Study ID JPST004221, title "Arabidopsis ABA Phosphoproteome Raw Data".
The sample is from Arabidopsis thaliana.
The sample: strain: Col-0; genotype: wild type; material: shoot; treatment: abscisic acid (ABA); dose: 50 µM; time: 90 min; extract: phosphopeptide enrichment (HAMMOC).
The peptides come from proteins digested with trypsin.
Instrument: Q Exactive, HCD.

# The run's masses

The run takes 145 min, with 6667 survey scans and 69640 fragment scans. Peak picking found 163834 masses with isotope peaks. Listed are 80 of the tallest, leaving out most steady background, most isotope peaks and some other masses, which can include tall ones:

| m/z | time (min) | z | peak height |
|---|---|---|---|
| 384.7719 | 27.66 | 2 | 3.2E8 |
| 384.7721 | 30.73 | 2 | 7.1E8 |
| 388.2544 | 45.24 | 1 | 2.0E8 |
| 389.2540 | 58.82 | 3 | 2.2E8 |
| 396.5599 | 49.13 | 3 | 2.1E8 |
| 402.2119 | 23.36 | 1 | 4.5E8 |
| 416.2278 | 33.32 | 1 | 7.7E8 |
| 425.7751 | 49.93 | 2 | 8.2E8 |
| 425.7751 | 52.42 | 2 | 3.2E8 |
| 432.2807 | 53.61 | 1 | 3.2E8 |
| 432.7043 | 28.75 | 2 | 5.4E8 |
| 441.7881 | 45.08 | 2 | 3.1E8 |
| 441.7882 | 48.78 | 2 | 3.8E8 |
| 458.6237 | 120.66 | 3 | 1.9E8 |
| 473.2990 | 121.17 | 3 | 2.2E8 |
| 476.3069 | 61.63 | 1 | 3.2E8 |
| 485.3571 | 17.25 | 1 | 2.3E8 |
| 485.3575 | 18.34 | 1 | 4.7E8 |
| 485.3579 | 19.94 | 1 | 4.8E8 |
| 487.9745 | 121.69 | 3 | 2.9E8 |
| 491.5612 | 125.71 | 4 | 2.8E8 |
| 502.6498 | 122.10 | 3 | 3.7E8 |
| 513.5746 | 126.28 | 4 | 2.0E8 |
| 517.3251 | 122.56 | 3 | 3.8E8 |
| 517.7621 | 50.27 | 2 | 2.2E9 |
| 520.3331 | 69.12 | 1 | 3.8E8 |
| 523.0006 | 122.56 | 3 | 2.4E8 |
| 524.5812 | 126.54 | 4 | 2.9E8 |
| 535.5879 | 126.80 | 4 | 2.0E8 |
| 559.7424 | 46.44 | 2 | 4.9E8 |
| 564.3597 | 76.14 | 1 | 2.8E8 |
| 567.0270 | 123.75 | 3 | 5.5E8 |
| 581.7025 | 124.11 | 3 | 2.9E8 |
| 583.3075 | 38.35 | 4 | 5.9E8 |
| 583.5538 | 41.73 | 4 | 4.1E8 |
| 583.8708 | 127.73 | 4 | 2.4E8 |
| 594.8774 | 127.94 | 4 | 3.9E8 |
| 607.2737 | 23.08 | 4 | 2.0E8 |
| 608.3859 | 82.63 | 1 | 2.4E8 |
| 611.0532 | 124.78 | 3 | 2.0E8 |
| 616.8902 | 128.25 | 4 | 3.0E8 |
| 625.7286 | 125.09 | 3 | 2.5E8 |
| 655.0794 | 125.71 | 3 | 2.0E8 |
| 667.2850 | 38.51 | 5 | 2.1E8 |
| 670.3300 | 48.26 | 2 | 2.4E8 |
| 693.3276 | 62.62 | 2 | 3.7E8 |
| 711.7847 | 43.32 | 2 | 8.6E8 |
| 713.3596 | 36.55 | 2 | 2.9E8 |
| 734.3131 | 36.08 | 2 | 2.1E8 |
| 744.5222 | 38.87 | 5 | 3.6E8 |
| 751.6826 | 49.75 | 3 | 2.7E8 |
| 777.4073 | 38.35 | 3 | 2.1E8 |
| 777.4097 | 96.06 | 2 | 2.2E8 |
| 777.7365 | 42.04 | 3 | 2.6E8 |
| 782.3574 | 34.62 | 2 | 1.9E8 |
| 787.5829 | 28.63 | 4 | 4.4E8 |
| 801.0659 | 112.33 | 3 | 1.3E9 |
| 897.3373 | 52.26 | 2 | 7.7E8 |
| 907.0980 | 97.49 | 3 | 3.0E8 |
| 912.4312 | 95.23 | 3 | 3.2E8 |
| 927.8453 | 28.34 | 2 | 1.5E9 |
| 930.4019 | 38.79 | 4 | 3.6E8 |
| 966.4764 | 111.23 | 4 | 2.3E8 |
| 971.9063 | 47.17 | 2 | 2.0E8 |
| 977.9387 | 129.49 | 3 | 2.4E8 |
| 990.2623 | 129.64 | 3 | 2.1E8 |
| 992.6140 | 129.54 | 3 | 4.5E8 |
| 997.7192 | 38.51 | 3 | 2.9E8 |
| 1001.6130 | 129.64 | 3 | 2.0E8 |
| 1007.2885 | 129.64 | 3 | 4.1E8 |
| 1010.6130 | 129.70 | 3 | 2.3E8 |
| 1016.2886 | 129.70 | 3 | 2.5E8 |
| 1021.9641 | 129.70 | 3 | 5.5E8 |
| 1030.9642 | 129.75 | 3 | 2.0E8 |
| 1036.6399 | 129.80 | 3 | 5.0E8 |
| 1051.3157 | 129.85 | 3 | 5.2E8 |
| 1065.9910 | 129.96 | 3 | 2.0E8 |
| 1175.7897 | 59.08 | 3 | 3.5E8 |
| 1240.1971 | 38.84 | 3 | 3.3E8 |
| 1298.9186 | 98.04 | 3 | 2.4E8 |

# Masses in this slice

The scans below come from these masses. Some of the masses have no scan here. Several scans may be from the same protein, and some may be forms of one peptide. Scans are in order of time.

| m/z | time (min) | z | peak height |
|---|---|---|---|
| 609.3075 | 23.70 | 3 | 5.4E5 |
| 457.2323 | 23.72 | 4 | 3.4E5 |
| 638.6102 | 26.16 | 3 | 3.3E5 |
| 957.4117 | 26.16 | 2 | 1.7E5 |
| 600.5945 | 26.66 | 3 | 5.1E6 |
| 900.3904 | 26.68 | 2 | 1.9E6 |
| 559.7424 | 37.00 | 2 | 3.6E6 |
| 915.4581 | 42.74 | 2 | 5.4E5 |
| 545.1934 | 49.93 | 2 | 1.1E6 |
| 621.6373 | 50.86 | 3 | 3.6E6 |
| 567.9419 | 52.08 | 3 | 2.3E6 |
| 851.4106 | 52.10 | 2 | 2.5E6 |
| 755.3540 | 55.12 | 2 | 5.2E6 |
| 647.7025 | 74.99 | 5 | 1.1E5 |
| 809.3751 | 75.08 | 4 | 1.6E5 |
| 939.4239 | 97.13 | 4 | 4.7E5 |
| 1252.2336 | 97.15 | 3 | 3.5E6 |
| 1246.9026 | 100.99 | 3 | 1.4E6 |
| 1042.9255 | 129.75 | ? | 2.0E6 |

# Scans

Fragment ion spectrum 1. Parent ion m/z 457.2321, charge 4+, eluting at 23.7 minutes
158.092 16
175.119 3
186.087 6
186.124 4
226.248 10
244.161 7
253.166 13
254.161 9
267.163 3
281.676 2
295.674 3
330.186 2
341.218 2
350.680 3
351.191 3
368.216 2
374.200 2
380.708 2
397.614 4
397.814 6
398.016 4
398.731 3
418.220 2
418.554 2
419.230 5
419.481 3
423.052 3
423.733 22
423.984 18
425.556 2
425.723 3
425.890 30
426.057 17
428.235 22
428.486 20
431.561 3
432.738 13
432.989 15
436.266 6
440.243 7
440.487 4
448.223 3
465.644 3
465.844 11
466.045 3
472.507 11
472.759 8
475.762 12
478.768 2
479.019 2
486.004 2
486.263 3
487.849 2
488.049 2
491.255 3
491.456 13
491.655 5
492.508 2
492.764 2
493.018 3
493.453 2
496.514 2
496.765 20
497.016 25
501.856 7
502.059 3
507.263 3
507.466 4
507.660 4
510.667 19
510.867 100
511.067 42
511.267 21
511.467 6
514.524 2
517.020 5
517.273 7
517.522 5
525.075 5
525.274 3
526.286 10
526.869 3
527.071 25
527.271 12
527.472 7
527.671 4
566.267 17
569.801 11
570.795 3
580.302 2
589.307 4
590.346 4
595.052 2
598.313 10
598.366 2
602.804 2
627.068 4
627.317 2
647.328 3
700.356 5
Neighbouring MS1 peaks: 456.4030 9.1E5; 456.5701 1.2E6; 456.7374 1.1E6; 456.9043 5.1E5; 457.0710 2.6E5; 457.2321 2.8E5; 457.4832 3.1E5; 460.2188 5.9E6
Peak annotations: {"432.989": "parent-H3PO4^4 isotope", "432.738": "parent-H3PO4^4", "475.762": "y9^2", "569.801": "y11^2", "598.313": "y12^2", "526.286": "y10^2", "254.161": "b2", "440.243": "y8^2", "436.266": "b4-H3PO4", "589.307": "y12-H2O^2", "590.346": "b6-H3PO4", "431.561": "y13^3", "267.163": "b5-H3PO4^2", "175.119": "b3-H2O^2", "295.674": "b6-H3PO4^2", "351.191": "y10^3", "341.218": "y3", "368.216": "y6^2", "598.366": "y5"}
Candidates: {"RPLS[Phospho]PGSTAGSHTRPPK": 0.98}
From: hypothetical protein (AXX17_At1g17570, A0A178W8A2)

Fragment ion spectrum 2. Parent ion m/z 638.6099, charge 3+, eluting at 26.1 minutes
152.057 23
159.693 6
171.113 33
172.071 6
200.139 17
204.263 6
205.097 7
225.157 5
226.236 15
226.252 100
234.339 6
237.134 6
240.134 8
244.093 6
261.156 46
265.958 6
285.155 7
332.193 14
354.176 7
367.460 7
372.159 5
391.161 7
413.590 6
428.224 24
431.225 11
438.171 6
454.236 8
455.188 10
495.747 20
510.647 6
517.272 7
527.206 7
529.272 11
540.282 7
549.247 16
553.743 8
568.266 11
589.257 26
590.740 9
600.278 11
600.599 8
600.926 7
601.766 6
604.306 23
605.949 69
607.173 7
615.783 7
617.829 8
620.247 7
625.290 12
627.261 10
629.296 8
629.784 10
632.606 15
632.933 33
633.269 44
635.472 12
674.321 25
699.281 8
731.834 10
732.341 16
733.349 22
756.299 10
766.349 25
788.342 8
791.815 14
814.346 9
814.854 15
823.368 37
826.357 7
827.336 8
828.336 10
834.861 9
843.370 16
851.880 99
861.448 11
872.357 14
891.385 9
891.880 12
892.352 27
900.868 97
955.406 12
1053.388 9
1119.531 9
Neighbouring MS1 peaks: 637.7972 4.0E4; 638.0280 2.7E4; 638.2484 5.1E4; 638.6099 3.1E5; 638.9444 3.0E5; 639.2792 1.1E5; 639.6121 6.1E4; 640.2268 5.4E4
Peak annotations: {"851.880": "y16-H3PO4^2", "900.868": "y16^2", "605.949": "parent-H3PO4^3", "261.156": "y2", "633.269": "parent-NH3^3 isotope", "823.368": "y15-H3PO4^2", "171.113": "b2", "632.933": "parent-NH3^3", "892.352": "y16-NH3^2", "674.321": "y12^2", "766.349": "y14-H3PO4^2", "604.306": "y6", "733.349": "y7", "495.747": "y9^2", "200.139": "internal AK", "732.341": "y13^2 isotope", "632.606": "parent-H2O^3", "872.357": "y15^2", "791.815": "b14^2", "332.193": "y3", "891.880": "b16^2 isotope", "955.406": "b9-H3PO4", "568.266": "b6-H3PO4", "431.225": "y8^2", "861.448": "y8", "756.299": "b13^2", "731.834": "y13^2", "1119.531": "y10", "1053.388": "b9", "891.385": "b16^2", "827.336": "b15^2", "699.281": "b12^2", "615.783": "y11-H2O^2", "354.176": "b4-H3PO4", "826.357": "b8-H3PO4", "517.272": "y5", "285.155": "b3", "172.071": "internal GN"}
Candidates: {"IGNS[Phospho]DVEEEKESNAAKN": 0.99}
From: BSD domain-containing protein (At1g69030, A0A654EMF3)

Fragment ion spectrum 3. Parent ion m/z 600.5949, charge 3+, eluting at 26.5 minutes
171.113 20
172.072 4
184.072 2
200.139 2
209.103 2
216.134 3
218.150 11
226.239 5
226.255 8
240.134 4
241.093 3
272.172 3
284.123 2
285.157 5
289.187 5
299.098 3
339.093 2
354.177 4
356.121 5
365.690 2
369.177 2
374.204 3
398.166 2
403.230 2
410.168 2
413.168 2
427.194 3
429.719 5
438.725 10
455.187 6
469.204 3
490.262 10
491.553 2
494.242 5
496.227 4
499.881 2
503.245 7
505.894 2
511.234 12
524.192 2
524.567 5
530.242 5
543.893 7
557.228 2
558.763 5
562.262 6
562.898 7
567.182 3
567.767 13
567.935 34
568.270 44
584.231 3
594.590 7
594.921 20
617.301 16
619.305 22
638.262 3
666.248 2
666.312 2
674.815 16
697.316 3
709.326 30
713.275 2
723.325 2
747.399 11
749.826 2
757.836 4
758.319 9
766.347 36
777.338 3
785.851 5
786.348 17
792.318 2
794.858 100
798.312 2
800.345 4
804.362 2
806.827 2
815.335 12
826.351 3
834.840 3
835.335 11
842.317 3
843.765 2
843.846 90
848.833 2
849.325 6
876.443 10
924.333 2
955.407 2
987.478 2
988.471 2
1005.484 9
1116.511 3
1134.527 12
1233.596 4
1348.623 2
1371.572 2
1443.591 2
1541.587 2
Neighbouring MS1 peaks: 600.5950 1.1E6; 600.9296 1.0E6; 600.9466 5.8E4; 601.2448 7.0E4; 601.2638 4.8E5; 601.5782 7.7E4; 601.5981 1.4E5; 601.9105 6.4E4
Against scan 2, the neutral mass is about 114.05 Da lighter. The peaks in common include that scan's b2 and b3. Shifted by that mass: that scan's y3 to 218.150 (y2 here), y5 to 403.230 (y4 here), y6 to 490.262 (y5 here), y7 to 619.305 (y6 here), y8 to 747.399 (y7 here).
Peak annotations: {"794.858": "y15-H3PO4^2", "843.846": "y15^2", "568.270": "b6-H3PO4", "766.347": "y14-H3PO4^2", "567.935": "parent-H3PO4^3", "709.326": "y13-H3PO4^2", "619.305": "y6", "171.113": "b2", "594.921": "parent-NH3^3", "674.815": "y12^2", "617.301": "y11^2", "567.767": "y10^2", "1134.527": "y10", "815.335": "y14^2", "747.399": "y7", "835.335": "y15-NH3^2", "218.150": "y2", "876.443": "y8", "490.262": "y5", "438.725": "y8^2", "1005.484": "y9", "758.319": "y13^2", "594.590": "parent-H2O^3", "543.893": "y14^3", "503.245": "y9^2", "562.898": "y15^3", "494.242": "y9-H2O^2", "429.719": "y8-H2O^2", "285.157": "b3", "289.187": "y3", "558.763": "y10-H2O^2", "172.072": "internal GN", "354.177": "b4-H3PO4", "1233.596": "y11", "374.204": "y7^2", "826.351": "b8-H3PO4", "469.204": "b5-H3PO4", "697.316": "b7-H3PO4", "1116.511": "y10-H2O", "567.182": "b5", "834.840": "y15-H2O^2", "403.230": "y4", "806.827": "y14-NH3^2", "987.478": "y9-H2O", "924.333": "b8", "955.407": "b9-H3PO4", "1348.623": "y12", "200.139": "y2-H2O", "365.690": "y7-NH3^2", "666.248": "b6"}
Candidates: {"IGNS[Phospho]DVEEEKESNAAK": 0.99}
From: BSD domain-containing protein (At1g69030, A0A654EMF3)

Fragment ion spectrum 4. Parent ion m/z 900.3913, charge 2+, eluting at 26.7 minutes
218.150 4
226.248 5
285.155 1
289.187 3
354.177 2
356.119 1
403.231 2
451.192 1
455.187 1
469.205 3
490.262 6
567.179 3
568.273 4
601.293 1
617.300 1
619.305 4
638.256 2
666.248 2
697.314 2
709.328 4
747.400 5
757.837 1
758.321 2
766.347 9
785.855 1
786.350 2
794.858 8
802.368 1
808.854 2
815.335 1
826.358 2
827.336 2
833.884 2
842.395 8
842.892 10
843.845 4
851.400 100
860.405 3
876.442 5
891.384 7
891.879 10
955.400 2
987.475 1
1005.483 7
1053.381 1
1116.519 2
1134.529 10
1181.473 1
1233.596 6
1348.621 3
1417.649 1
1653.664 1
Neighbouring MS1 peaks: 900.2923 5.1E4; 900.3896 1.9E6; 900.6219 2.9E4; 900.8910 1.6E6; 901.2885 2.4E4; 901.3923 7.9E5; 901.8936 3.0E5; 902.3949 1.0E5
Same neutral mass as scan 3, at another charge and at about the same time. Recurring here: that scan's y9, y10, y11, y11^2, y12, y13^2, y14^2 and y15^2.
Peak annotations: {"851.400": "parent-H3PO4^2", "1134.529": "y10", "891.879": "parent-NH3^2", "766.347": "y14-H3PO4^2", "794.858": "y15-H3PO4^2", "1005.483": "y9", "891.384": "parent-H2O^2", "1233.596": "y11", "490.262": "y5", "876.442": "y8", "747.400": "y7", "619.305": "y6", "218.150": "y2", "843.845": "y15^2", "568.273": "b6-H3PO4", "709.328": "y13-H3PO4^2", "469.205": "b5-H3PO4", "567.179": "b5", "289.187": "y3", "1348.621": "y12", "1116.519": "y10-H2O", "354.177": "b4-H3PO4", "758.321": "y13^2", "826.358": "b8-H3PO4", "697.314": "b7-H3PO4", "403.231": "y4", "955.400": "b9-H3PO4", "666.248": "b6", "638.256": "a6", "827.336": "b15^2", "285.155": "b3", "815.335": "y14^2", "617.300": "y11^2", "1417.649": "y13-H3PO4", "1053.381": "b9", "987.475": "y9-H2O", "1181.473": "b10", "601.293": "y6-H2O", "1653.664": "b15"}
Candidates: {"IGNS[Phospho]DVEEEKESNAAK": 0.99}
From: BSD domain-containing protein (At1g69030, A0A654EMF3)

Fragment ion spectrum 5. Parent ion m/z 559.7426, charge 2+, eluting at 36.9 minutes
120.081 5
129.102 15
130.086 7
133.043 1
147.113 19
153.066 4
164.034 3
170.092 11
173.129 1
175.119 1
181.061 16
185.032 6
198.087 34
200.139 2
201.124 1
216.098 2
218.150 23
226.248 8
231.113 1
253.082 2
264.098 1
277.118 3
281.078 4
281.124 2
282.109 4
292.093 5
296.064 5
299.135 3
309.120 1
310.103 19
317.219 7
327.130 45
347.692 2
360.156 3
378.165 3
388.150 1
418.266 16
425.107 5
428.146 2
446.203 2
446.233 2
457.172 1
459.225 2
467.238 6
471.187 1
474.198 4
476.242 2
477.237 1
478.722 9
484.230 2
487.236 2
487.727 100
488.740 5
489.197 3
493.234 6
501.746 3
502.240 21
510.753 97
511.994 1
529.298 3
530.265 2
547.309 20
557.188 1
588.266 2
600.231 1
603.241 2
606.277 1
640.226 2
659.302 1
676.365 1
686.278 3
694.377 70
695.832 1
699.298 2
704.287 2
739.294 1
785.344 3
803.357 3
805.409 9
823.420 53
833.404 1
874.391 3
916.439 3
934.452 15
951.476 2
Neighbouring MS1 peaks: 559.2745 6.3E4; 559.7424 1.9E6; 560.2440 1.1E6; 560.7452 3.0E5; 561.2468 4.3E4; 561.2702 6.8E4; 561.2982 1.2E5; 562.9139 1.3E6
Peak annotations: {"510.753": "parent-H3PO4^2", "694.377": "y6", "823.420": "y7", "327.130": "b3-H3PO4", "198.087": "b2-H3PO4", "218.150": "y2", "547.309": "y5", "147.113": "y1", "418.266": "y4", "129.102": "y1-H2O", "934.452": "y8-NH3", "805.409": "y7-H2O", "130.086": "y1-NH3", "317.219": "y3", "467.238": "y8-H2O^2", "120.081": "immonium F", "296.064": "b2", "425.107": "b3", "474.198": "b4-H3PO4", "529.298": "y5-H2O", "803.357": "b7-H3PO4", "277.118": "internal EF", "874.391": "b8-H3PO4", "378.165": "internal FET", "360.156": "internal FET-H2O", "200.139": "y2-H2O", "603.241": "b5-H3PO4", "951.476": "y8", "704.287": "b6-H3PO4", "347.692": "y6^2", "476.242": "y8^2", "676.365": "y6-H2O", "201.124": "y2-NH3", "477.237": "internal FETV"}
Candidates: {"S[Phospho]QEFETVAK": 0.99}
From: Protein PSK SIMULATOR 1 (PSI1, Q9XID5)

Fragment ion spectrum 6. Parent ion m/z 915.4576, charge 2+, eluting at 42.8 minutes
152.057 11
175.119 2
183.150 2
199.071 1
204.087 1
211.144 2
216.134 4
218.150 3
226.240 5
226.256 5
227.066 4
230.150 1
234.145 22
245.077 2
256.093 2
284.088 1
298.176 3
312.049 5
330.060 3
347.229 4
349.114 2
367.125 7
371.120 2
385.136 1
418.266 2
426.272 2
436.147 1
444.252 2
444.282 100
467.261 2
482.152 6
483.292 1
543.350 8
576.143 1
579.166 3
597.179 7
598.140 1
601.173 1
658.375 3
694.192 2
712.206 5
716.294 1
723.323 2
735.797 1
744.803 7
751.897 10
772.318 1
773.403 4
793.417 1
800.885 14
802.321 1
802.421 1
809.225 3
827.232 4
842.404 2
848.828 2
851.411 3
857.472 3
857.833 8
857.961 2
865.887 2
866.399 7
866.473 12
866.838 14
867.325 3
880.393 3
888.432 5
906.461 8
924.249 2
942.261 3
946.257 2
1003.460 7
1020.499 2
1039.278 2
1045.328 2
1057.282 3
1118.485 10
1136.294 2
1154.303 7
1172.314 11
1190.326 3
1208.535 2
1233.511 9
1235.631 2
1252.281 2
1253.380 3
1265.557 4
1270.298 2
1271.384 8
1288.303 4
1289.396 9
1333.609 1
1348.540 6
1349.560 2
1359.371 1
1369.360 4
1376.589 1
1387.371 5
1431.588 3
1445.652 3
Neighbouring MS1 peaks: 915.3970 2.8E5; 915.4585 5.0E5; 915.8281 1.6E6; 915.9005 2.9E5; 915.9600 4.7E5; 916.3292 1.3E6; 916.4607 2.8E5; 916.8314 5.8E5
Peak annotations: {"800.885": "y14^2", "866.473": "parent-H3PO4^2", "1118.485": "y9", "751.897": "y14-H3PO4^2", "851.411": "y15^2", "218.150": "y2", "1020.499": "y9-H3PO4", "842.404": "b15^2", "418.266": "y4", "1235.631": "y11-H3PO4", "1333.609": "y11", "802.421": "y15-H3PO4^2", "230.150": "b2", "793.417": "b15-H3PO4^2"}
Candidates: {"KTPGISKS[Phospho]QEFETVAK": 0.85}
From: Protein PSK SIMULATOR 1 (PSI1, Q9XID5)

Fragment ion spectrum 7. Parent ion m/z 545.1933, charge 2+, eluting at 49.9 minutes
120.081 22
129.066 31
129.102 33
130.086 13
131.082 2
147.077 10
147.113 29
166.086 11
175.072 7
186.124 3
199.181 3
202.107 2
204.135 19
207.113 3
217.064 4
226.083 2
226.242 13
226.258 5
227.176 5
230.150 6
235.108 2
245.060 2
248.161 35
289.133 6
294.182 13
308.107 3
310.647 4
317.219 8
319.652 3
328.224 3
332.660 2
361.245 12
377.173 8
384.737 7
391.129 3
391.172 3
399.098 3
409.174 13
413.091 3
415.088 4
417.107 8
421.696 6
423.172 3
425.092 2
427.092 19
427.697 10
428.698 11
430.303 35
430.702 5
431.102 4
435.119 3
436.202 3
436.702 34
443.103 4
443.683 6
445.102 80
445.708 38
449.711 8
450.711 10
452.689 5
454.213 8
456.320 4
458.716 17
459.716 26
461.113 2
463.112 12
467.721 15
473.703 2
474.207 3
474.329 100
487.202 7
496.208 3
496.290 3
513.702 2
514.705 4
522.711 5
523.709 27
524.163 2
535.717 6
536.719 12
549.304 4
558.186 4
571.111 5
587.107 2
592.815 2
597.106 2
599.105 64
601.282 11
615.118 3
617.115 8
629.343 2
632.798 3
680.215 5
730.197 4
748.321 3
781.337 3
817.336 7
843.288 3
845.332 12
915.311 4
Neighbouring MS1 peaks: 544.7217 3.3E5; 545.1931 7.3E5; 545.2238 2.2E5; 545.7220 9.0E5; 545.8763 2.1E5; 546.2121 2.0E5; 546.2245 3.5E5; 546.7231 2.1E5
Peak annotations: {"120.081": "immonium F", "294.182": "y2", "409.174": "y6-H3PO4^2", "166.086": "y1", "601.282": "y4", "147.077": "a2", "454.213": "y3", "817.336": "y6-H3PO4", "175.072": "b2", "452.689": "y7-H3PO4^2", "915.311": "y6", "748.321": "y5", "391.129": "b4-H3PO4", "496.208": "parent-H3PO4^2", "436.202": "y3-H2O"}
Candidates: {"SSS[Phospho]M[Oxidation]FC[Carbamidomethyl]KF": 0.90}
From: At5g62910 (MQB2.23, Q9FM05)

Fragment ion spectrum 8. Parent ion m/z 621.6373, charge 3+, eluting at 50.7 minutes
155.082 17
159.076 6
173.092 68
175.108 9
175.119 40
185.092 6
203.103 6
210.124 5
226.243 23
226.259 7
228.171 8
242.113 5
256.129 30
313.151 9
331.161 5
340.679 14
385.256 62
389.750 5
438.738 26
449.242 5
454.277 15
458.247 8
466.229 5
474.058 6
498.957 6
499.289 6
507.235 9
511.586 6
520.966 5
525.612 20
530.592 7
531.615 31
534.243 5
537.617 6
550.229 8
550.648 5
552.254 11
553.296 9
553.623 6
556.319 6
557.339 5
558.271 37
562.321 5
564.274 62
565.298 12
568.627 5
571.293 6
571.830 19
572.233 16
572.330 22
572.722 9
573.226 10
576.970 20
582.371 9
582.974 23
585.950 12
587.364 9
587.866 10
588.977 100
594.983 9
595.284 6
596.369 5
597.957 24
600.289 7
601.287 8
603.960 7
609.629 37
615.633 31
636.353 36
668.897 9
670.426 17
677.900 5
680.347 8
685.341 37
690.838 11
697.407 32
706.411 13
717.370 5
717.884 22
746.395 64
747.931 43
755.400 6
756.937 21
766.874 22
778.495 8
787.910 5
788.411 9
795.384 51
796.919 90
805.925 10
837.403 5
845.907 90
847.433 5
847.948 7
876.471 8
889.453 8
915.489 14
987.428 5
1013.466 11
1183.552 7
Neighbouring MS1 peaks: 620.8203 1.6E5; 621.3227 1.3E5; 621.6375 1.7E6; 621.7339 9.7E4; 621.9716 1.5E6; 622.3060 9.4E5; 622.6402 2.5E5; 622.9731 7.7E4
Peak annotations: {"588.977": "parent-H3PO4^3", "845.907": "y14^2", "796.919": "y14-H3PO4^2", "173.092": "b2", "746.395": "y13-H3PO4^2", "385.256": "y3", "564.274": "y14^3", "795.384": "y13^2", "175.119": "y1", "685.341": "y11^2", "636.353": "y11-H3PO4^2", "615.633": "parent-H2O^3", "256.129": "b3-H2O", "438.738": "y7^2", "597.957": "y15^3", "766.874": "y12^2", "717.884": "y12-H3PO4^2", "155.082": "b2-H2O", "454.277": "y4-H3PO4", "340.679": "y5^2", "552.254": "y4", "690.838": "b13-H3PO4^2", "313.151": "b4-H2O", "175.108": "internal TT-CO", "582.371": "y5-H3PO4", "889.453": "b9-H3PO4", "228.171": "internal VK", "778.495": "y7-H3PO4", "876.471": "y7", "680.347": "y5", "530.592": "y13^3", "600.289": "y9^2", "1183.552": "b11", "159.076": "internal TG", "185.092": "internal TT-H2O", "203.103": "internal TT", "987.428": "b9", "331.161": "b4", "534.243": "y4-H2O", "389.750": "y7-H3PO4^2"}
Candidates: {"ATTGYGLRS[Phospho]PVKS[Phospho]PIR": 0.99}
From: Protein PSK SIMULATOR 1 (PSI1, Q9XID5)

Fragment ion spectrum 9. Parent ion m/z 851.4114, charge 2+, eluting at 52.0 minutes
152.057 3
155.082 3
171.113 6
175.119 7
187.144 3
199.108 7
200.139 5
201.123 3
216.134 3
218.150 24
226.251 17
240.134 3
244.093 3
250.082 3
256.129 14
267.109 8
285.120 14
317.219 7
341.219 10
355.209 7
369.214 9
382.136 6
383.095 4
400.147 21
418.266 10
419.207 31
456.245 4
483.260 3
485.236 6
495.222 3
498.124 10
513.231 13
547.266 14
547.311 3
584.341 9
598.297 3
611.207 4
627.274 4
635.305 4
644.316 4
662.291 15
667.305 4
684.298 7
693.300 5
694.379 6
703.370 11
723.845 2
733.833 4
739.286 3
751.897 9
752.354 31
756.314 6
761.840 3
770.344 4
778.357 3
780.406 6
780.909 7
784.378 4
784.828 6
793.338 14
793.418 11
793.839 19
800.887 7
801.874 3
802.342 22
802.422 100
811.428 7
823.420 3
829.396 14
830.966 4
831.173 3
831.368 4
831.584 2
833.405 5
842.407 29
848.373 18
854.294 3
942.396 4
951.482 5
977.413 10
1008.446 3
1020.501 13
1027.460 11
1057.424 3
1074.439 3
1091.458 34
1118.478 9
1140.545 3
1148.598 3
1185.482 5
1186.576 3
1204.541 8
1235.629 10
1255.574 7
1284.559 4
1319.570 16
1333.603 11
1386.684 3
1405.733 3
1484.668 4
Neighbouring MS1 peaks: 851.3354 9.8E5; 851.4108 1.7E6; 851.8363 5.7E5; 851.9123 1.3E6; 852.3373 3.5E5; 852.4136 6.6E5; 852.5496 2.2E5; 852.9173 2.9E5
Compared with scan 6, the neutral mass is about 128.09 Da lighter. The peaks in common include that scan's y2, y4, y9, y11 and y14^2. Shifted by that mass, divided by the ion's charge: that scan's b15^2 to 778.357 (b14^2 here).
Peak annotations: {"802.422": "parent-H3PO4^2", "752.354": "y13^2", "842.407": "parent-H2O^2", "218.150": "y2", "256.129": "b3", "1020.501": "y9-H3PO4", "703.370": "y13-H3PO4^2", "1333.603": "y11", "1235.629": "y11-H3PO4", "341.219": "a4", "418.266": "y4", "369.214": "b4", "584.341": "b6", "751.897": "y14-H3PO4^2", "1118.478": "y9", "684.298": "b12-H2O^2", "199.108": "b2", "800.887": "y14^2", "317.219": "y3", "171.113": "a2", "694.379": "y6", "951.482": "y8", "693.300": "b12^2", "200.139": "y2-H2O", "456.245": "b5", "733.833": "b13-H2O^2", "1484.668": "b13", "667.305": "y11^2", "1284.559": "b11", "644.316": "b12-H3PO4^2", "1008.446": "b9", "547.311": "y5", "1405.733": "y13-H3PO4", "1148.598": "y10-H3PO4", "778.357": "b14^2", "155.082": "internal PG", "216.134": "internal SK", "823.420": "y7", "201.123": "y2-NH3", "1386.684": "b13-H3PO4", "1186.576": "b11-H3PO4", "723.845": "y12^2"}
Candidates: {"TPGISKS[Phospho]QEFETVAK": 0.99}
From: Protein PSK SIMULATOR 1 (PSI1, Q9XID5)

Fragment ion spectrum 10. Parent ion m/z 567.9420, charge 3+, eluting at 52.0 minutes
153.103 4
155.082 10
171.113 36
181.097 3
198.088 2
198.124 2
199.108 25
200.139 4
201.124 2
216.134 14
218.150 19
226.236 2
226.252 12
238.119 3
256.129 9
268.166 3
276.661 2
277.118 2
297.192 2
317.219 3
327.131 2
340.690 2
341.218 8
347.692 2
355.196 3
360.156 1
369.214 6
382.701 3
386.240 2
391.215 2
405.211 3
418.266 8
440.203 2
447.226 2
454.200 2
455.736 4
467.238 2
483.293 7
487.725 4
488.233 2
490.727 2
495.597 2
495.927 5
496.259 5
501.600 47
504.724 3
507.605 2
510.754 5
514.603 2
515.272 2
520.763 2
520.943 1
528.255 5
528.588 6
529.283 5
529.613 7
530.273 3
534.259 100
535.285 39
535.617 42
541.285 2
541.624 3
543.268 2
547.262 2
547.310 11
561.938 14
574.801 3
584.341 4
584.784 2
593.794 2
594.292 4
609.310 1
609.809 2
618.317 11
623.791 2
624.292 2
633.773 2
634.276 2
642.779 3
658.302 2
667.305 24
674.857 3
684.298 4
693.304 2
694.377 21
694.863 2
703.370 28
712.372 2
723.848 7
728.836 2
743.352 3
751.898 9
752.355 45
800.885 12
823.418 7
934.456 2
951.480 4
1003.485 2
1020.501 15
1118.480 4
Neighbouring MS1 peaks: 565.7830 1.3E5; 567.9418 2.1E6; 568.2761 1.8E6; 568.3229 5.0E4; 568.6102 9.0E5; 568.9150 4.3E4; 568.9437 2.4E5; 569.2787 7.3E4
Same neutral mass as scan 9, at another charge and at about the same time. Recurring here: scan 9's y6, y7, y8, y9, y11^2, y12^2, y13^2 and y14^2.
Peak annotations: {"534.259": "y14^3", "752.355": "y13^2", "535.617": "parent-H3PO4^3 isotope", "535.285": "parent-H3PO4^3", "171.113": "a2", "703.370": "y13-H3PO4^2", "199.108": "b2", "667.305": "y11^2", "694.377": "y6", "218.150": "y2", "1020.501": "y9-H3PO4", "216.134": "internal SK", "561.938": "parent-H2O^3", "800.885": "y14^2", "547.310": "y5", "618.317": "y11-H3PO4^2", "155.082": "internal PG", "256.129": "b3", "751.898": "y14-H3PO4^2", "418.266": "y4", "341.218": "a4", "823.418": "y7", "723.848": "y12^2", "483.293": "internal PGISK", "369.214": "b4", "510.754": "y9-H3PO4^2", "200.139": "y2-H2O", "584.341": "b6", "1118.480": "y9", "951.480": "y8", "684.298": "b12-H2O^2", "455.736": "b9-H3PO4^2", "674.857": "y12-H3PO4^2", "268.166": "internal PGI", "317.219": "y3", "642.779": "b11^2", "743.352": "y13-H2O^2", "181.097": "b2-H2O", "504.724": "b9^2", "574.801": "y10-H3PO4^2", "355.196": "internal PGIS", "238.119": "b3-H2O", "593.794": "b11-H3PO4^2", "201.124": "y2-NH3", "347.692": "y6^2", "624.292": "y10^2 isotope", "934.456": "y8-NH3", "623.791": "y10^2", "440.203": "b8^2", "467.238": "y8-H2O^2", "634.276": "b11-H2O^2 isotope", "633.773": "b11-H2O^2", "391.215": "b8-H3PO4^2", "198.124": "internal SK-H2O", "693.304": "b12^2", "277.118": "internal EF", "386.240": "internal GISK", "658.302": "y11-H2O^2"}
Candidates: {"TPGISKS[Phospho]QEFETVAK": 0.99}
From: Protein PSK SIMULATOR 1 (PSI1, Q9XID5)

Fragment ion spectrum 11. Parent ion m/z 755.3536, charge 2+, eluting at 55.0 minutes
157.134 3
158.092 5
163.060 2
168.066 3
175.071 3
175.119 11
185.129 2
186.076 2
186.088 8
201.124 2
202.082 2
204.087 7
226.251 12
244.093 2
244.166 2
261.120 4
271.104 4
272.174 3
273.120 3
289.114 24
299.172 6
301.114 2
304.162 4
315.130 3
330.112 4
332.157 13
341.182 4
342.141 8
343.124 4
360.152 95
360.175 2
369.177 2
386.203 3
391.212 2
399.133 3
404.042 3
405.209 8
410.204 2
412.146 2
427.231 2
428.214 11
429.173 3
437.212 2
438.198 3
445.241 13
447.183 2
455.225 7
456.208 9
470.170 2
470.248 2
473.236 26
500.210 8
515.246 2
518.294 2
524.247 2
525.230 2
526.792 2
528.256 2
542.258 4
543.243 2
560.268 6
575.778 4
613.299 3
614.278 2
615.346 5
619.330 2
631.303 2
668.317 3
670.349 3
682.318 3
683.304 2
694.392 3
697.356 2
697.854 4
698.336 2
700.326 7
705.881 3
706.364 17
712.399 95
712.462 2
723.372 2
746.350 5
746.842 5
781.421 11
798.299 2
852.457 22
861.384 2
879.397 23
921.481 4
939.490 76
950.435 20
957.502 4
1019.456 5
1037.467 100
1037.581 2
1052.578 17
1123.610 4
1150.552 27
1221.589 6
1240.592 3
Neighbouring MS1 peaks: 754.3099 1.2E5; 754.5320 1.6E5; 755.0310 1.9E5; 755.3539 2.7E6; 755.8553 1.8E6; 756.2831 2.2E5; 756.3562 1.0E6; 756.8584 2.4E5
Peak annotations: {"1037.467": "y9", "712.399": "y6", "360.152": "b4", "939.490": "y9-H3PO4", "1150.552": "y10", "473.236": "b5", "289.114": "b3", "879.397": "y7", "852.457": "y8-H3PO4", "950.435": "y8", "706.364": "parent-H3PO4^2", "1052.578": "y10-H3PO4", "332.157": "a4", "445.241": "a5", "781.421": "y7-H3PO4", "175.119": "y1", "456.208": "b5-NH3", "186.088": "internal NA", "342.141": "b4-H2O", "405.209": "y3", "455.225": "b5-H2O", "700.326": "b8-H3PO4", "560.268": "b6", "299.172": "internal NAI", "1221.589": "y11", "746.842": "parent-NH3^2", "615.346": "y5", "1019.456": "y9-H2O", "158.092": "y1-NH3", "746.350": "parent-H2O^2", "271.104": "b3-H2O", "343.124": "b4-NH3", "542.258": "b6-H2O", "1123.610": "y11-H3PO4", "261.120": "a3", "304.162": "y2", "575.778": "y10^2", "273.120": "internal SNA", "613.299": "b7-H2O", "668.317": "y12^2", "694.392": "y6-H2O", "157.134": "internal AI-CO", "386.203": "internal SNAI", "175.071": "b2", "391.212": "y7-H3PO4^2", "526.792": "y10-H3PO4^2", "202.082": "internal SN", "543.243": "b6-NH3", "201.124": "internal IS", "631.303": "b7", "798.299": "b8", "861.384": "y7-H2O", "518.294": "y4", "185.129": "internal AI", "470.248": "y9-H3PO4^2", "619.330": "y12-H3PO4^2", "614.278": "b7-NH3"}
Candidates: {"SSNAISAS[Phospho]PPLTER": 0.99}
From: Uncharacterized membrane protein At3g27390 (At3g27390, Q8GUM4)

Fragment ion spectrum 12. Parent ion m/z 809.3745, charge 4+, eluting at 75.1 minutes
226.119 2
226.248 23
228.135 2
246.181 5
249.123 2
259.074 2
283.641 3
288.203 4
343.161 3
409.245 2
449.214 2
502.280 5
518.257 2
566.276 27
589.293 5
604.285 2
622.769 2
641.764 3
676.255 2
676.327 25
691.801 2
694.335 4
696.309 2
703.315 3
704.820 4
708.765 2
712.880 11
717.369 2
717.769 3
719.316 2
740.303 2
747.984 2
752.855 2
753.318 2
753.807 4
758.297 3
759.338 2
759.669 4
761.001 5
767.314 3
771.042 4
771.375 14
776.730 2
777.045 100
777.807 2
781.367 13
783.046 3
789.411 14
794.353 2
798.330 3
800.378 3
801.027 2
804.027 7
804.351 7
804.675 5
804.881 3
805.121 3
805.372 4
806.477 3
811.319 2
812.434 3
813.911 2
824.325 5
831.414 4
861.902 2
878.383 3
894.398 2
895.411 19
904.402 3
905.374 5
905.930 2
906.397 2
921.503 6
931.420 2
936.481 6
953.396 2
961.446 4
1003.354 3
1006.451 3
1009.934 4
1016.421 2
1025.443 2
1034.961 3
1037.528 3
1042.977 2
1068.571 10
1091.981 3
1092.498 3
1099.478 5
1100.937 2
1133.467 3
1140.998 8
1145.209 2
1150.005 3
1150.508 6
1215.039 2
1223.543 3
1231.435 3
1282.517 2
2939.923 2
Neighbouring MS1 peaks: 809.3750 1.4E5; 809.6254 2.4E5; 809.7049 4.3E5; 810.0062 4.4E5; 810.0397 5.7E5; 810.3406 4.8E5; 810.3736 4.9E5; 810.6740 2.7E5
Peak annotations: {"676.327": "y6", "789.411": "y7", "1140.998": "b21-H2O^2", "936.481": "y8", "1150.508": "b21^2 isotope", "589.293": "y5", "1099.478": "b20^2", "288.203": "y2", "704.820": "b12^2", "805.372": "parent-NH3^4 isotope", "804.881": "b14^2", "1223.543": "b22^2", "1150.005": "b21^2", "1037.528": "y9", "1006.451": "b18^2", "805.121": "parent-NH3^4", "1034.961": "b19^2", "604.285": "b10^2", "696.309": "b12-NH3^2", "1215.039": "b22-NH3^2", "861.902": "b15^2", "752.855": "b13-NH3^2", "794.353": "b7", "518.257": "y4"}
Candidates: {"VYAHAHDYHINSISNSSDGETFISADDLR": 0.99}
From: Serine/threonine protein phosphatase 2A 55 kDa regulatory subunit B beta isoform (PP2AB2, Q39247)

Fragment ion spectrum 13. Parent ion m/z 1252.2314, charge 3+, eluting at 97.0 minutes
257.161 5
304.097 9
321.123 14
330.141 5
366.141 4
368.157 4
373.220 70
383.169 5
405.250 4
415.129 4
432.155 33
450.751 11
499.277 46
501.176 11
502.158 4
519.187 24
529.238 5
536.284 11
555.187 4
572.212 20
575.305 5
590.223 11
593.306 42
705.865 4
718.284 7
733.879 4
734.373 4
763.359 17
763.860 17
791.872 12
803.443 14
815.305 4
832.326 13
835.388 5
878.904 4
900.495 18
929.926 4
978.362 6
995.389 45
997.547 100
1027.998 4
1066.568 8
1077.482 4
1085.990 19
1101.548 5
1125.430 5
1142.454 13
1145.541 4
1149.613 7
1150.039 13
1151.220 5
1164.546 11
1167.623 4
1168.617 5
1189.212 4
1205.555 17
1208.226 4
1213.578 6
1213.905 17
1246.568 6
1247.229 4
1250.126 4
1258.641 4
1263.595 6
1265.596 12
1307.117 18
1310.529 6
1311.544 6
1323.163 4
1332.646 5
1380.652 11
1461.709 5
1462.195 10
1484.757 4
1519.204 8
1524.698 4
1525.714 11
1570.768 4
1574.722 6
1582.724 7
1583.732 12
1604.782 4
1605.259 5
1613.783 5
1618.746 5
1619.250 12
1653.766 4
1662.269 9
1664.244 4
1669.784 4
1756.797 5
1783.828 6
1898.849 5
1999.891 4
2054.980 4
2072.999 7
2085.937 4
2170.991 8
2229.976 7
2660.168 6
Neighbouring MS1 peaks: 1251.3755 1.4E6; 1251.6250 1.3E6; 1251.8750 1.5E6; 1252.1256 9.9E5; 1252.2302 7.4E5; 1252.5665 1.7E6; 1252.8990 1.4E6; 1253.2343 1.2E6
Peak annotations: {"997.547": "y9", "373.220": "y3", "499.277": "y9^2", "995.389": "b8", "593.306": "y5", "432.155": "b3", "519.187": "b4", "572.212": "b5-H2O", "1085.990": "y20^2", "1307.117": "y24^2", "900.495": "y8", "763.860": "y13^2 isotope", "763.359": "y13^2", "1205.555": "y22-NH3^2", "803.443": "y7", "1150.039": "y21^2", "832.326": "b7", "1142.454": "b9", "791.872": "y14^2", "1619.250": "y29^2 isotope", "1583.732": "y14 isotope", "1265.596": "y11", "1164.546": "y10", "1380.652": "y25^2", "536.284": "y4", "450.751": "y8^2", "590.223": "b5", "501.176": "b4-H2O", "1525.714": "y13", "1462.195": "y26^2", "304.097": "b2", "1662.269": "y30^2", "1519.204": "y27^2", "2170.991": "y20", "1066.568": "y10-H3PO4", "2229.976": "b20", "718.284": "b6", "1582.724": "y14", "2072.999": "y20-H3PO4", "978.362": "b8-NH3", "1574.722": "y28-NH3^2", "2660.168": "b24-H3PO4", "1311.544": "b11-NH3", "1263.595": "y23^2", "835.388": "y15^2", "330.141": "internal NQS", "1125.430": "b9-NH3", "1618.746": "y29^2", "1756.797": "y16", "257.161": "internal QK", "1168.617": "y11-H3PO4 isotope", "1167.623": "y11-H3PO4", "502.158": "b4-NH3", "415.129": "b3-NH3", "405.250": "internal PPPI", "815.305": "b7-NH3", "1189.212": "y32^3", "368.157": "b3-CH4SO", "1653.766": "y30-NH3^2", "1484.757": "y14-H3PO4", "2085.937": "b18", "1077.482": "y20-NH3^2", "878.904": "y16^2"}
Candidates: {"[Acetyl]-M[Oxidation]NQSAQNYFSVQKPSETSSGPYTS[Phospho]PPPIGYPTR": 0.95}
From: Cysteine-rich and transmembrane domain-containing protein PCC1 (PCC1, Q94C26) (or a close relative)

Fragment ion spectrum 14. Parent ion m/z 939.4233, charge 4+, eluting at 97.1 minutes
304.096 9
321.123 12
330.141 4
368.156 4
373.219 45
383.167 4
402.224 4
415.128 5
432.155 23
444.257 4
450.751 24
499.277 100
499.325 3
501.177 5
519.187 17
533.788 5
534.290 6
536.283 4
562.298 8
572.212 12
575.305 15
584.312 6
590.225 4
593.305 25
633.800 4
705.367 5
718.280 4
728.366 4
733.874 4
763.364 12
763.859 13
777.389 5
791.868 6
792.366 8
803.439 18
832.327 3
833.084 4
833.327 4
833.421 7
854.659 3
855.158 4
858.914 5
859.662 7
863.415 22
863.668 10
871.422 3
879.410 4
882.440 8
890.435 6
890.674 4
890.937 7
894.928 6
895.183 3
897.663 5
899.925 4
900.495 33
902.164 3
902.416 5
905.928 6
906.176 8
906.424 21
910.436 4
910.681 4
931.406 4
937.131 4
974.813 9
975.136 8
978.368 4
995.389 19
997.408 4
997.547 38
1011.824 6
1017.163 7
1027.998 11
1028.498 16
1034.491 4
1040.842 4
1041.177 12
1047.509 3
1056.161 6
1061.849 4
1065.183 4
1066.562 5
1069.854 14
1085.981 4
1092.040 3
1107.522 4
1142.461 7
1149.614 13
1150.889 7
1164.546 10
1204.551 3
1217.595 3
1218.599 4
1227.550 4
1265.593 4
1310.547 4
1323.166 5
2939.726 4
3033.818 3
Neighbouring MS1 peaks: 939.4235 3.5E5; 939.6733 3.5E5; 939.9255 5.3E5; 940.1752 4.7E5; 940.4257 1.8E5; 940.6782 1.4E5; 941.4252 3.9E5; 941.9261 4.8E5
The same neutral mass as scan 13, in a different charge state and at about the same time. Recurring here: scan 13's y8^2, y9, y9^2, y10, y11, y13^2, y14^2 and y20^2.
Peak annotations: {"499.277": "y9^2", "373.219": "y3", "997.547": "y9", "900.495": "y8", "593.305": "y5", "450.751": "y8^2", "432.155": "b3", "995.389": "b8", "803.439": "y7", "519.187": "b4", "763.859": "y13^2 isotope", "572.212": "b5-H2O", "763.364": "y13^2", "1164.546": "y10", "304.096": "b2", "792.366": "y14^2 isotope", "1142.461": "b9", "584.312": "y11-H3PO4^2", "534.290": "y10-H3PO4^2 isotope", "791.868": "y14^2", "533.788": "y10-H3PO4^2", "1066.562": "y10-H3PO4", "415.128": "b3-NH3", "501.177": "b4-H2O", "402.224": "y7^2", "1265.593": "y11", "330.141": "internal NQS", "1085.981": "y20^2", "978.368": "b8-NH3", "590.225": "b5", "368.156": "b3-CH4SO", "1310.547": "b11-H2O", "833.327": "b7 isotope", "718.280": "b6", "536.283": "y4", "832.327": "b7"}
Candidates: {"[Acetyl]-M[Oxidation]NQSAQNYFSVQKPSETSSGPYTS[Phospho]PPPIGYPTR": 0.99}
From: Cysteine-rich and transmembrane domain-containing protein PCC1 (PCC1, Q94C26) (or a close relative)

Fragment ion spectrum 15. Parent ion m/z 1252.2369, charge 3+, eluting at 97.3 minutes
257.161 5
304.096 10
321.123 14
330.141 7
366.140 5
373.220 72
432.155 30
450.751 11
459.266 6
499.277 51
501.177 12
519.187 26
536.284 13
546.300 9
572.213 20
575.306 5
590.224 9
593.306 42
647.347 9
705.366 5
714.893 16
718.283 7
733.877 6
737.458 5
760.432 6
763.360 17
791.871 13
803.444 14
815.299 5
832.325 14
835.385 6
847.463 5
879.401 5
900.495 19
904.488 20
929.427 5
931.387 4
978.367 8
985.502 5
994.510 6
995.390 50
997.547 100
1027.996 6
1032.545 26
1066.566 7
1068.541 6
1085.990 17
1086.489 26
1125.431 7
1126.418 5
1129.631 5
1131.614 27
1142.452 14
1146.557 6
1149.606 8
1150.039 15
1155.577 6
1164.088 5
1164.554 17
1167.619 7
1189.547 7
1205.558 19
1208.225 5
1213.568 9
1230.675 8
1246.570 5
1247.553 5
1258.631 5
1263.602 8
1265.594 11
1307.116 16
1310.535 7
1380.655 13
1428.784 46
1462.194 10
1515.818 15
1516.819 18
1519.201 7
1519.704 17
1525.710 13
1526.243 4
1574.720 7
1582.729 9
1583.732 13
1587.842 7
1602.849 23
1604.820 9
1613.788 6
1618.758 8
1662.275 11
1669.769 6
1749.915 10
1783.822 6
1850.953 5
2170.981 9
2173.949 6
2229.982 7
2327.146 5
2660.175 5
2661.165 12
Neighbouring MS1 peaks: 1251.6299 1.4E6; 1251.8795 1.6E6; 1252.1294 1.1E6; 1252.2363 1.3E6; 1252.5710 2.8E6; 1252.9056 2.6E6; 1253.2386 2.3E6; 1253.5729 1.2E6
Same precursor as scan 13 and at about the same time. A modification may sit on another residue here, which would move the fragments between the two sites. The peaks in common include scan 13's y21^2, y23^2, y24^2, y25^2, y26^2, y27^2, y29^2 and y30^2.
Peak annotations: {"997.547": "y9", "373.220": "y3", "499.277": "y9^2", "995.390": "b8", "593.306": "y5", "432.155": "b3", "1086.489": "y20^2 isotope", "519.187": "b4", "572.213": "b5-H2O", "900.495": "y8", "1205.558": "y22-NH3^2", "763.360": "y13^2", "1085.990": "y20^2", "1519.704": "y27^2 isotope", "1307.116": "y24^2", "1150.039": "y21^2", "803.444": "y7", "832.325": "b7", "1142.452": "b9", "536.284": "y4", "1525.710": "y13", "791.871": "y14^2", "1583.732": "y14 isotope", "1380.655": "y25^2", "501.177": "b4-H2O", "1662.275": "y30^2", "450.751": "y8^2", "1462.194": "y26^2", "304.096": "b2", "2170.981": "y20", "1582.729": "y14", "590.224": "b5", "978.367": "b8-NH3", "1263.602": "y23^2", "1618.758": "y29^2", "1574.720": "y28-NH3^2", "718.283": "b6", "1125.431": "b9-NH3", "1519.201": "y27^2", "1066.566": "y10-H2O", "330.141": "internal NQS", "1167.619": "y11-H2O", "2229.982": "b20", "835.385": "y15^2", "1669.769": "y15", "257.161": "internal QK", "929.427": "y17^2", "815.299": "b7-NH3", "931.387": "b8-CH4SO"}
Candidates: {"[Acetyl]-M[Oxidation]NQSAQNYFSVQKPSETSSGPY[Phospho]TSPPPIGYPTR": 0.75, "[Acetyl]-M[Oxidation]NQSAQNYFSVQKPSETSSGPYTS[Phospho]PPPIGYPTR": 0.20}
The site of the modification is ambiguous.
From: Cysteine-rich and transmembrane domain-containing protein PCC1 (PCC1, Q94C26) (or a close relative)
Likely co-fragmented peptide: KPVILADGTYATQSAASETTFSSPTVVQGSLTSGNLR (3+, m/z 1252.31): y4 459.266, y5 546.300, y6 647.347, b7 737.458, y7 760.432, y8 847.463, y9 904.488, y10 1032.545, b11 1129.631, y11 1131.614, b12 1230.675, y14 1428.784, y15 1515.818, b16 1587.842, y16 1602.849, y17 1749.915, y18 1850.953, b23 2327.146

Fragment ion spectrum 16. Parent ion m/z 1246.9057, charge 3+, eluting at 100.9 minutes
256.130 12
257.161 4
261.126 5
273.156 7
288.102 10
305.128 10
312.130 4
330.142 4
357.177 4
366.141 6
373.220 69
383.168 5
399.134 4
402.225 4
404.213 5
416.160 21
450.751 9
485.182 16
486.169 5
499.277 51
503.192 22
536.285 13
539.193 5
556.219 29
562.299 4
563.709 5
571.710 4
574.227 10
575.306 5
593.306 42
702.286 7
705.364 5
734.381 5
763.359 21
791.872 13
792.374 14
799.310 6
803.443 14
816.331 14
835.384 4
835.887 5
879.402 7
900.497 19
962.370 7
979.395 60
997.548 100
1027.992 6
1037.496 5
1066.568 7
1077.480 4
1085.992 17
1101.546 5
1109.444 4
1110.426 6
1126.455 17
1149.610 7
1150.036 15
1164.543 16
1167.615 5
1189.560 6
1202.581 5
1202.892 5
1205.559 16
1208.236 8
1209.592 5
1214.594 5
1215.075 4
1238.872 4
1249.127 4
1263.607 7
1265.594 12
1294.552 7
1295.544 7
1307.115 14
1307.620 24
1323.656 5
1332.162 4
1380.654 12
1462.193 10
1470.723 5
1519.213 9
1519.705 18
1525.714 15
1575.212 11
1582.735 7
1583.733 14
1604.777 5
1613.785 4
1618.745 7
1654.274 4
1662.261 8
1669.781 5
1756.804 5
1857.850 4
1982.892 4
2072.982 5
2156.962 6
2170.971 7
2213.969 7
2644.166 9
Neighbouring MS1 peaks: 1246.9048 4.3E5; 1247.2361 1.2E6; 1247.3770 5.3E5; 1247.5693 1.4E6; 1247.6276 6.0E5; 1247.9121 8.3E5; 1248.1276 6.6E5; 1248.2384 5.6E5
Relative to scan 14, this peptide measures about 15.97 Da lighter. The peaks in common include scan 14's y8^2, y9, y9^2, y10, y11, y13^2, y14^2 and y20^2.
Peak annotations: {"997.548": "y9", "373.220": "y3", "979.395": "b8", "499.277": "y9^2", "593.306": "y5", "556.219": "b5-H2O", "1307.620": "y24^2 isotope", "503.192": "b4", "763.359": "y13^2", "416.160": "b3", "900.497": "y8", "1519.705": "y27^2 isotope", "1085.992": "y20^2", "1126.455": "b9", "1164.543": "y10", "1205.559": "y22-NH3^2", "485.182": "b4-H2O", "1150.036": "y21^2", "1525.714": "y13", "803.443": "y7", "792.374": "y14^2 isotope", "816.331": "b7", "1307.115": "y24^2", "536.285": "y4", "791.872": "y14^2", "1265.594": "y11", "1380.654": "y25^2", "288.102": "b2", "574.227": "b5", "1462.193": "y26^2", "2644.166": "b24-H3PO4", "1519.213": "y27^2", "450.751": "y8^2", "1662.261": "y30^2", "962.370": "b8-NH3", "2170.971": "y20", "2213.969": "b20", "1582.735": "y14", "1295.544": "b11-NH3", "1294.552": "b11-H2O", "702.286": "b6", "1066.568": "y10-H3PO4", "1618.745": "y29^2", "1263.607": "y23^2", "799.310": "b7-NH3", "2156.962": "b19", "1167.615": "y11-H3PO4", "1669.781": "y15", "1756.804": "y16", "486.169": "b4-NH3", "835.887": "y15^2 isotope", "2072.982": "y20-H3PO4", "261.126": "internal PY", "402.225": "y7^2", "312.130": "internal NQS-H2O", "1982.892": "b17", "257.161": "internal QK", "1077.480": "y20-NH3^2", "330.142": "internal NQS", "835.384": "y15^2", "1857.850": "y17", "399.134": "b3-NH3", "1109.444": "b9-NH3"}
Candidates: {"[Acetyl]-MNQSAQNYFSVQKPSETSSGPYTS[Phospho]PPPIGYPTR": 0.65, "[Acetyl]-MNQSAQNYFSVQKPSETSSGPY[Phospho]TSPPPIGYPTR": 0.35}
The site of the modification is ambiguous.
From: Cysteine-rich and transmembrane domain-containing protein PCC1 (PCC1, Q94C26) (or a close relative)

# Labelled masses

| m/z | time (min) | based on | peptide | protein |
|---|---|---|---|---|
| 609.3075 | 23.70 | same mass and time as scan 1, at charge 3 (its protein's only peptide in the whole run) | RPLS[Phospho]PGSTAGSHTRPPK | hypothetical protein (A0A178W8A2) (rests on one peptide) |
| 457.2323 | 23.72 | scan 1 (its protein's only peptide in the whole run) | RPLS[Phospho]PGSTAGSHTRPPK | hypothetical protein (A0A178W8A2) (rests on one peptide) |
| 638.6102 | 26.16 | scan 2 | IGNS[Phospho]DVEEEKESNAAKN | BSD domain-containing protein (A0A654EMF3) |
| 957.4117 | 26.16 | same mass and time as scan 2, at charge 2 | IGNS[Phospho]DVEEEKESNAAKN | BSD domain-containing protein (A0A654EMF3) |
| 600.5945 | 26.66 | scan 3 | IGNS[Phospho]DVEEEKESNAAK | BSD domain-containing protein (A0A654EMF3) |
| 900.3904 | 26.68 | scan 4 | IGNS[Phospho]DVEEEKESNAAK | BSD domain-containing protein (A0A654EMF3) |
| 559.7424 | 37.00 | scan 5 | S[Phospho]QEFETVAK | PSI1 |
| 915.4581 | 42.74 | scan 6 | KTPGISKS[Phospho]QEFETVAK | PSI1 |
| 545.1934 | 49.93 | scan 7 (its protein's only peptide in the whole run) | SSS[Phospho]M[Oxidation]FC[Carbamidomethyl]KF | MQB2.23 (rests on one peptide) |
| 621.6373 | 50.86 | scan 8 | ATTGYGLRS[Phospho]PVKS[Phospho]PIR | PSI1 |
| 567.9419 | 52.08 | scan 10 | TPGISKS[Phospho]QEFETVAK | PSI1 |
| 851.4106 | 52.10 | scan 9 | TPGISKS[Phospho]QEFETVAK | PSI1 |
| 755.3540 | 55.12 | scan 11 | SSNAISAS[Phospho]PPLTER | At3g27390 |
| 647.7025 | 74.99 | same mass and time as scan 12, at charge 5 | VYAHAHDYHINSISNSSDGETFISADDLR | PP2AB2 |
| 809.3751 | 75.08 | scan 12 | VYAHAHDYHINSISNSSDGETFISADDLR | PP2AB2 |
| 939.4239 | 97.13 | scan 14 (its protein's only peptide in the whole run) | [Acetyl]-M[Oxidation]NQSAQNYFSVQKPSETSSGPYTS[Phospho]PPPIGYPTR | PCC1 (or a close relative) (rests on one peptide) |
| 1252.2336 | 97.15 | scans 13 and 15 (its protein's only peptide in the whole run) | [Acetyl]-M[Oxidation]NQSAQNYFSVQKPSETSSGPYTS[Phospho]PPPIGYPTR | PCC1 (or a close relative) (rests on one peptide) |
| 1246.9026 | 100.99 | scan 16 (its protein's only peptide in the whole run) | [Acetyl]-MNQSAQNYFSVQKPSETSSGPYTS[Phospho]PPPIGYPTR (site uncertain) | PCC1 (or a close relative) (rests on one peptide) |
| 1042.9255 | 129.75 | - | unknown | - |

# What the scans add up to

- Scans 2, 3 and 4: 2 peptides of BSD domain-containing protein (At1g69030, A0A654EMF3). These scans cover residues 301-317 of its 317 residues.
- Scans 5, 6, 8, 9 and 10: 4 peptides of Protein PSK SIMULATOR 1 (PSI1, Q9XID5). These scans cover residues 525-540 and 579-594 of its 657 residues.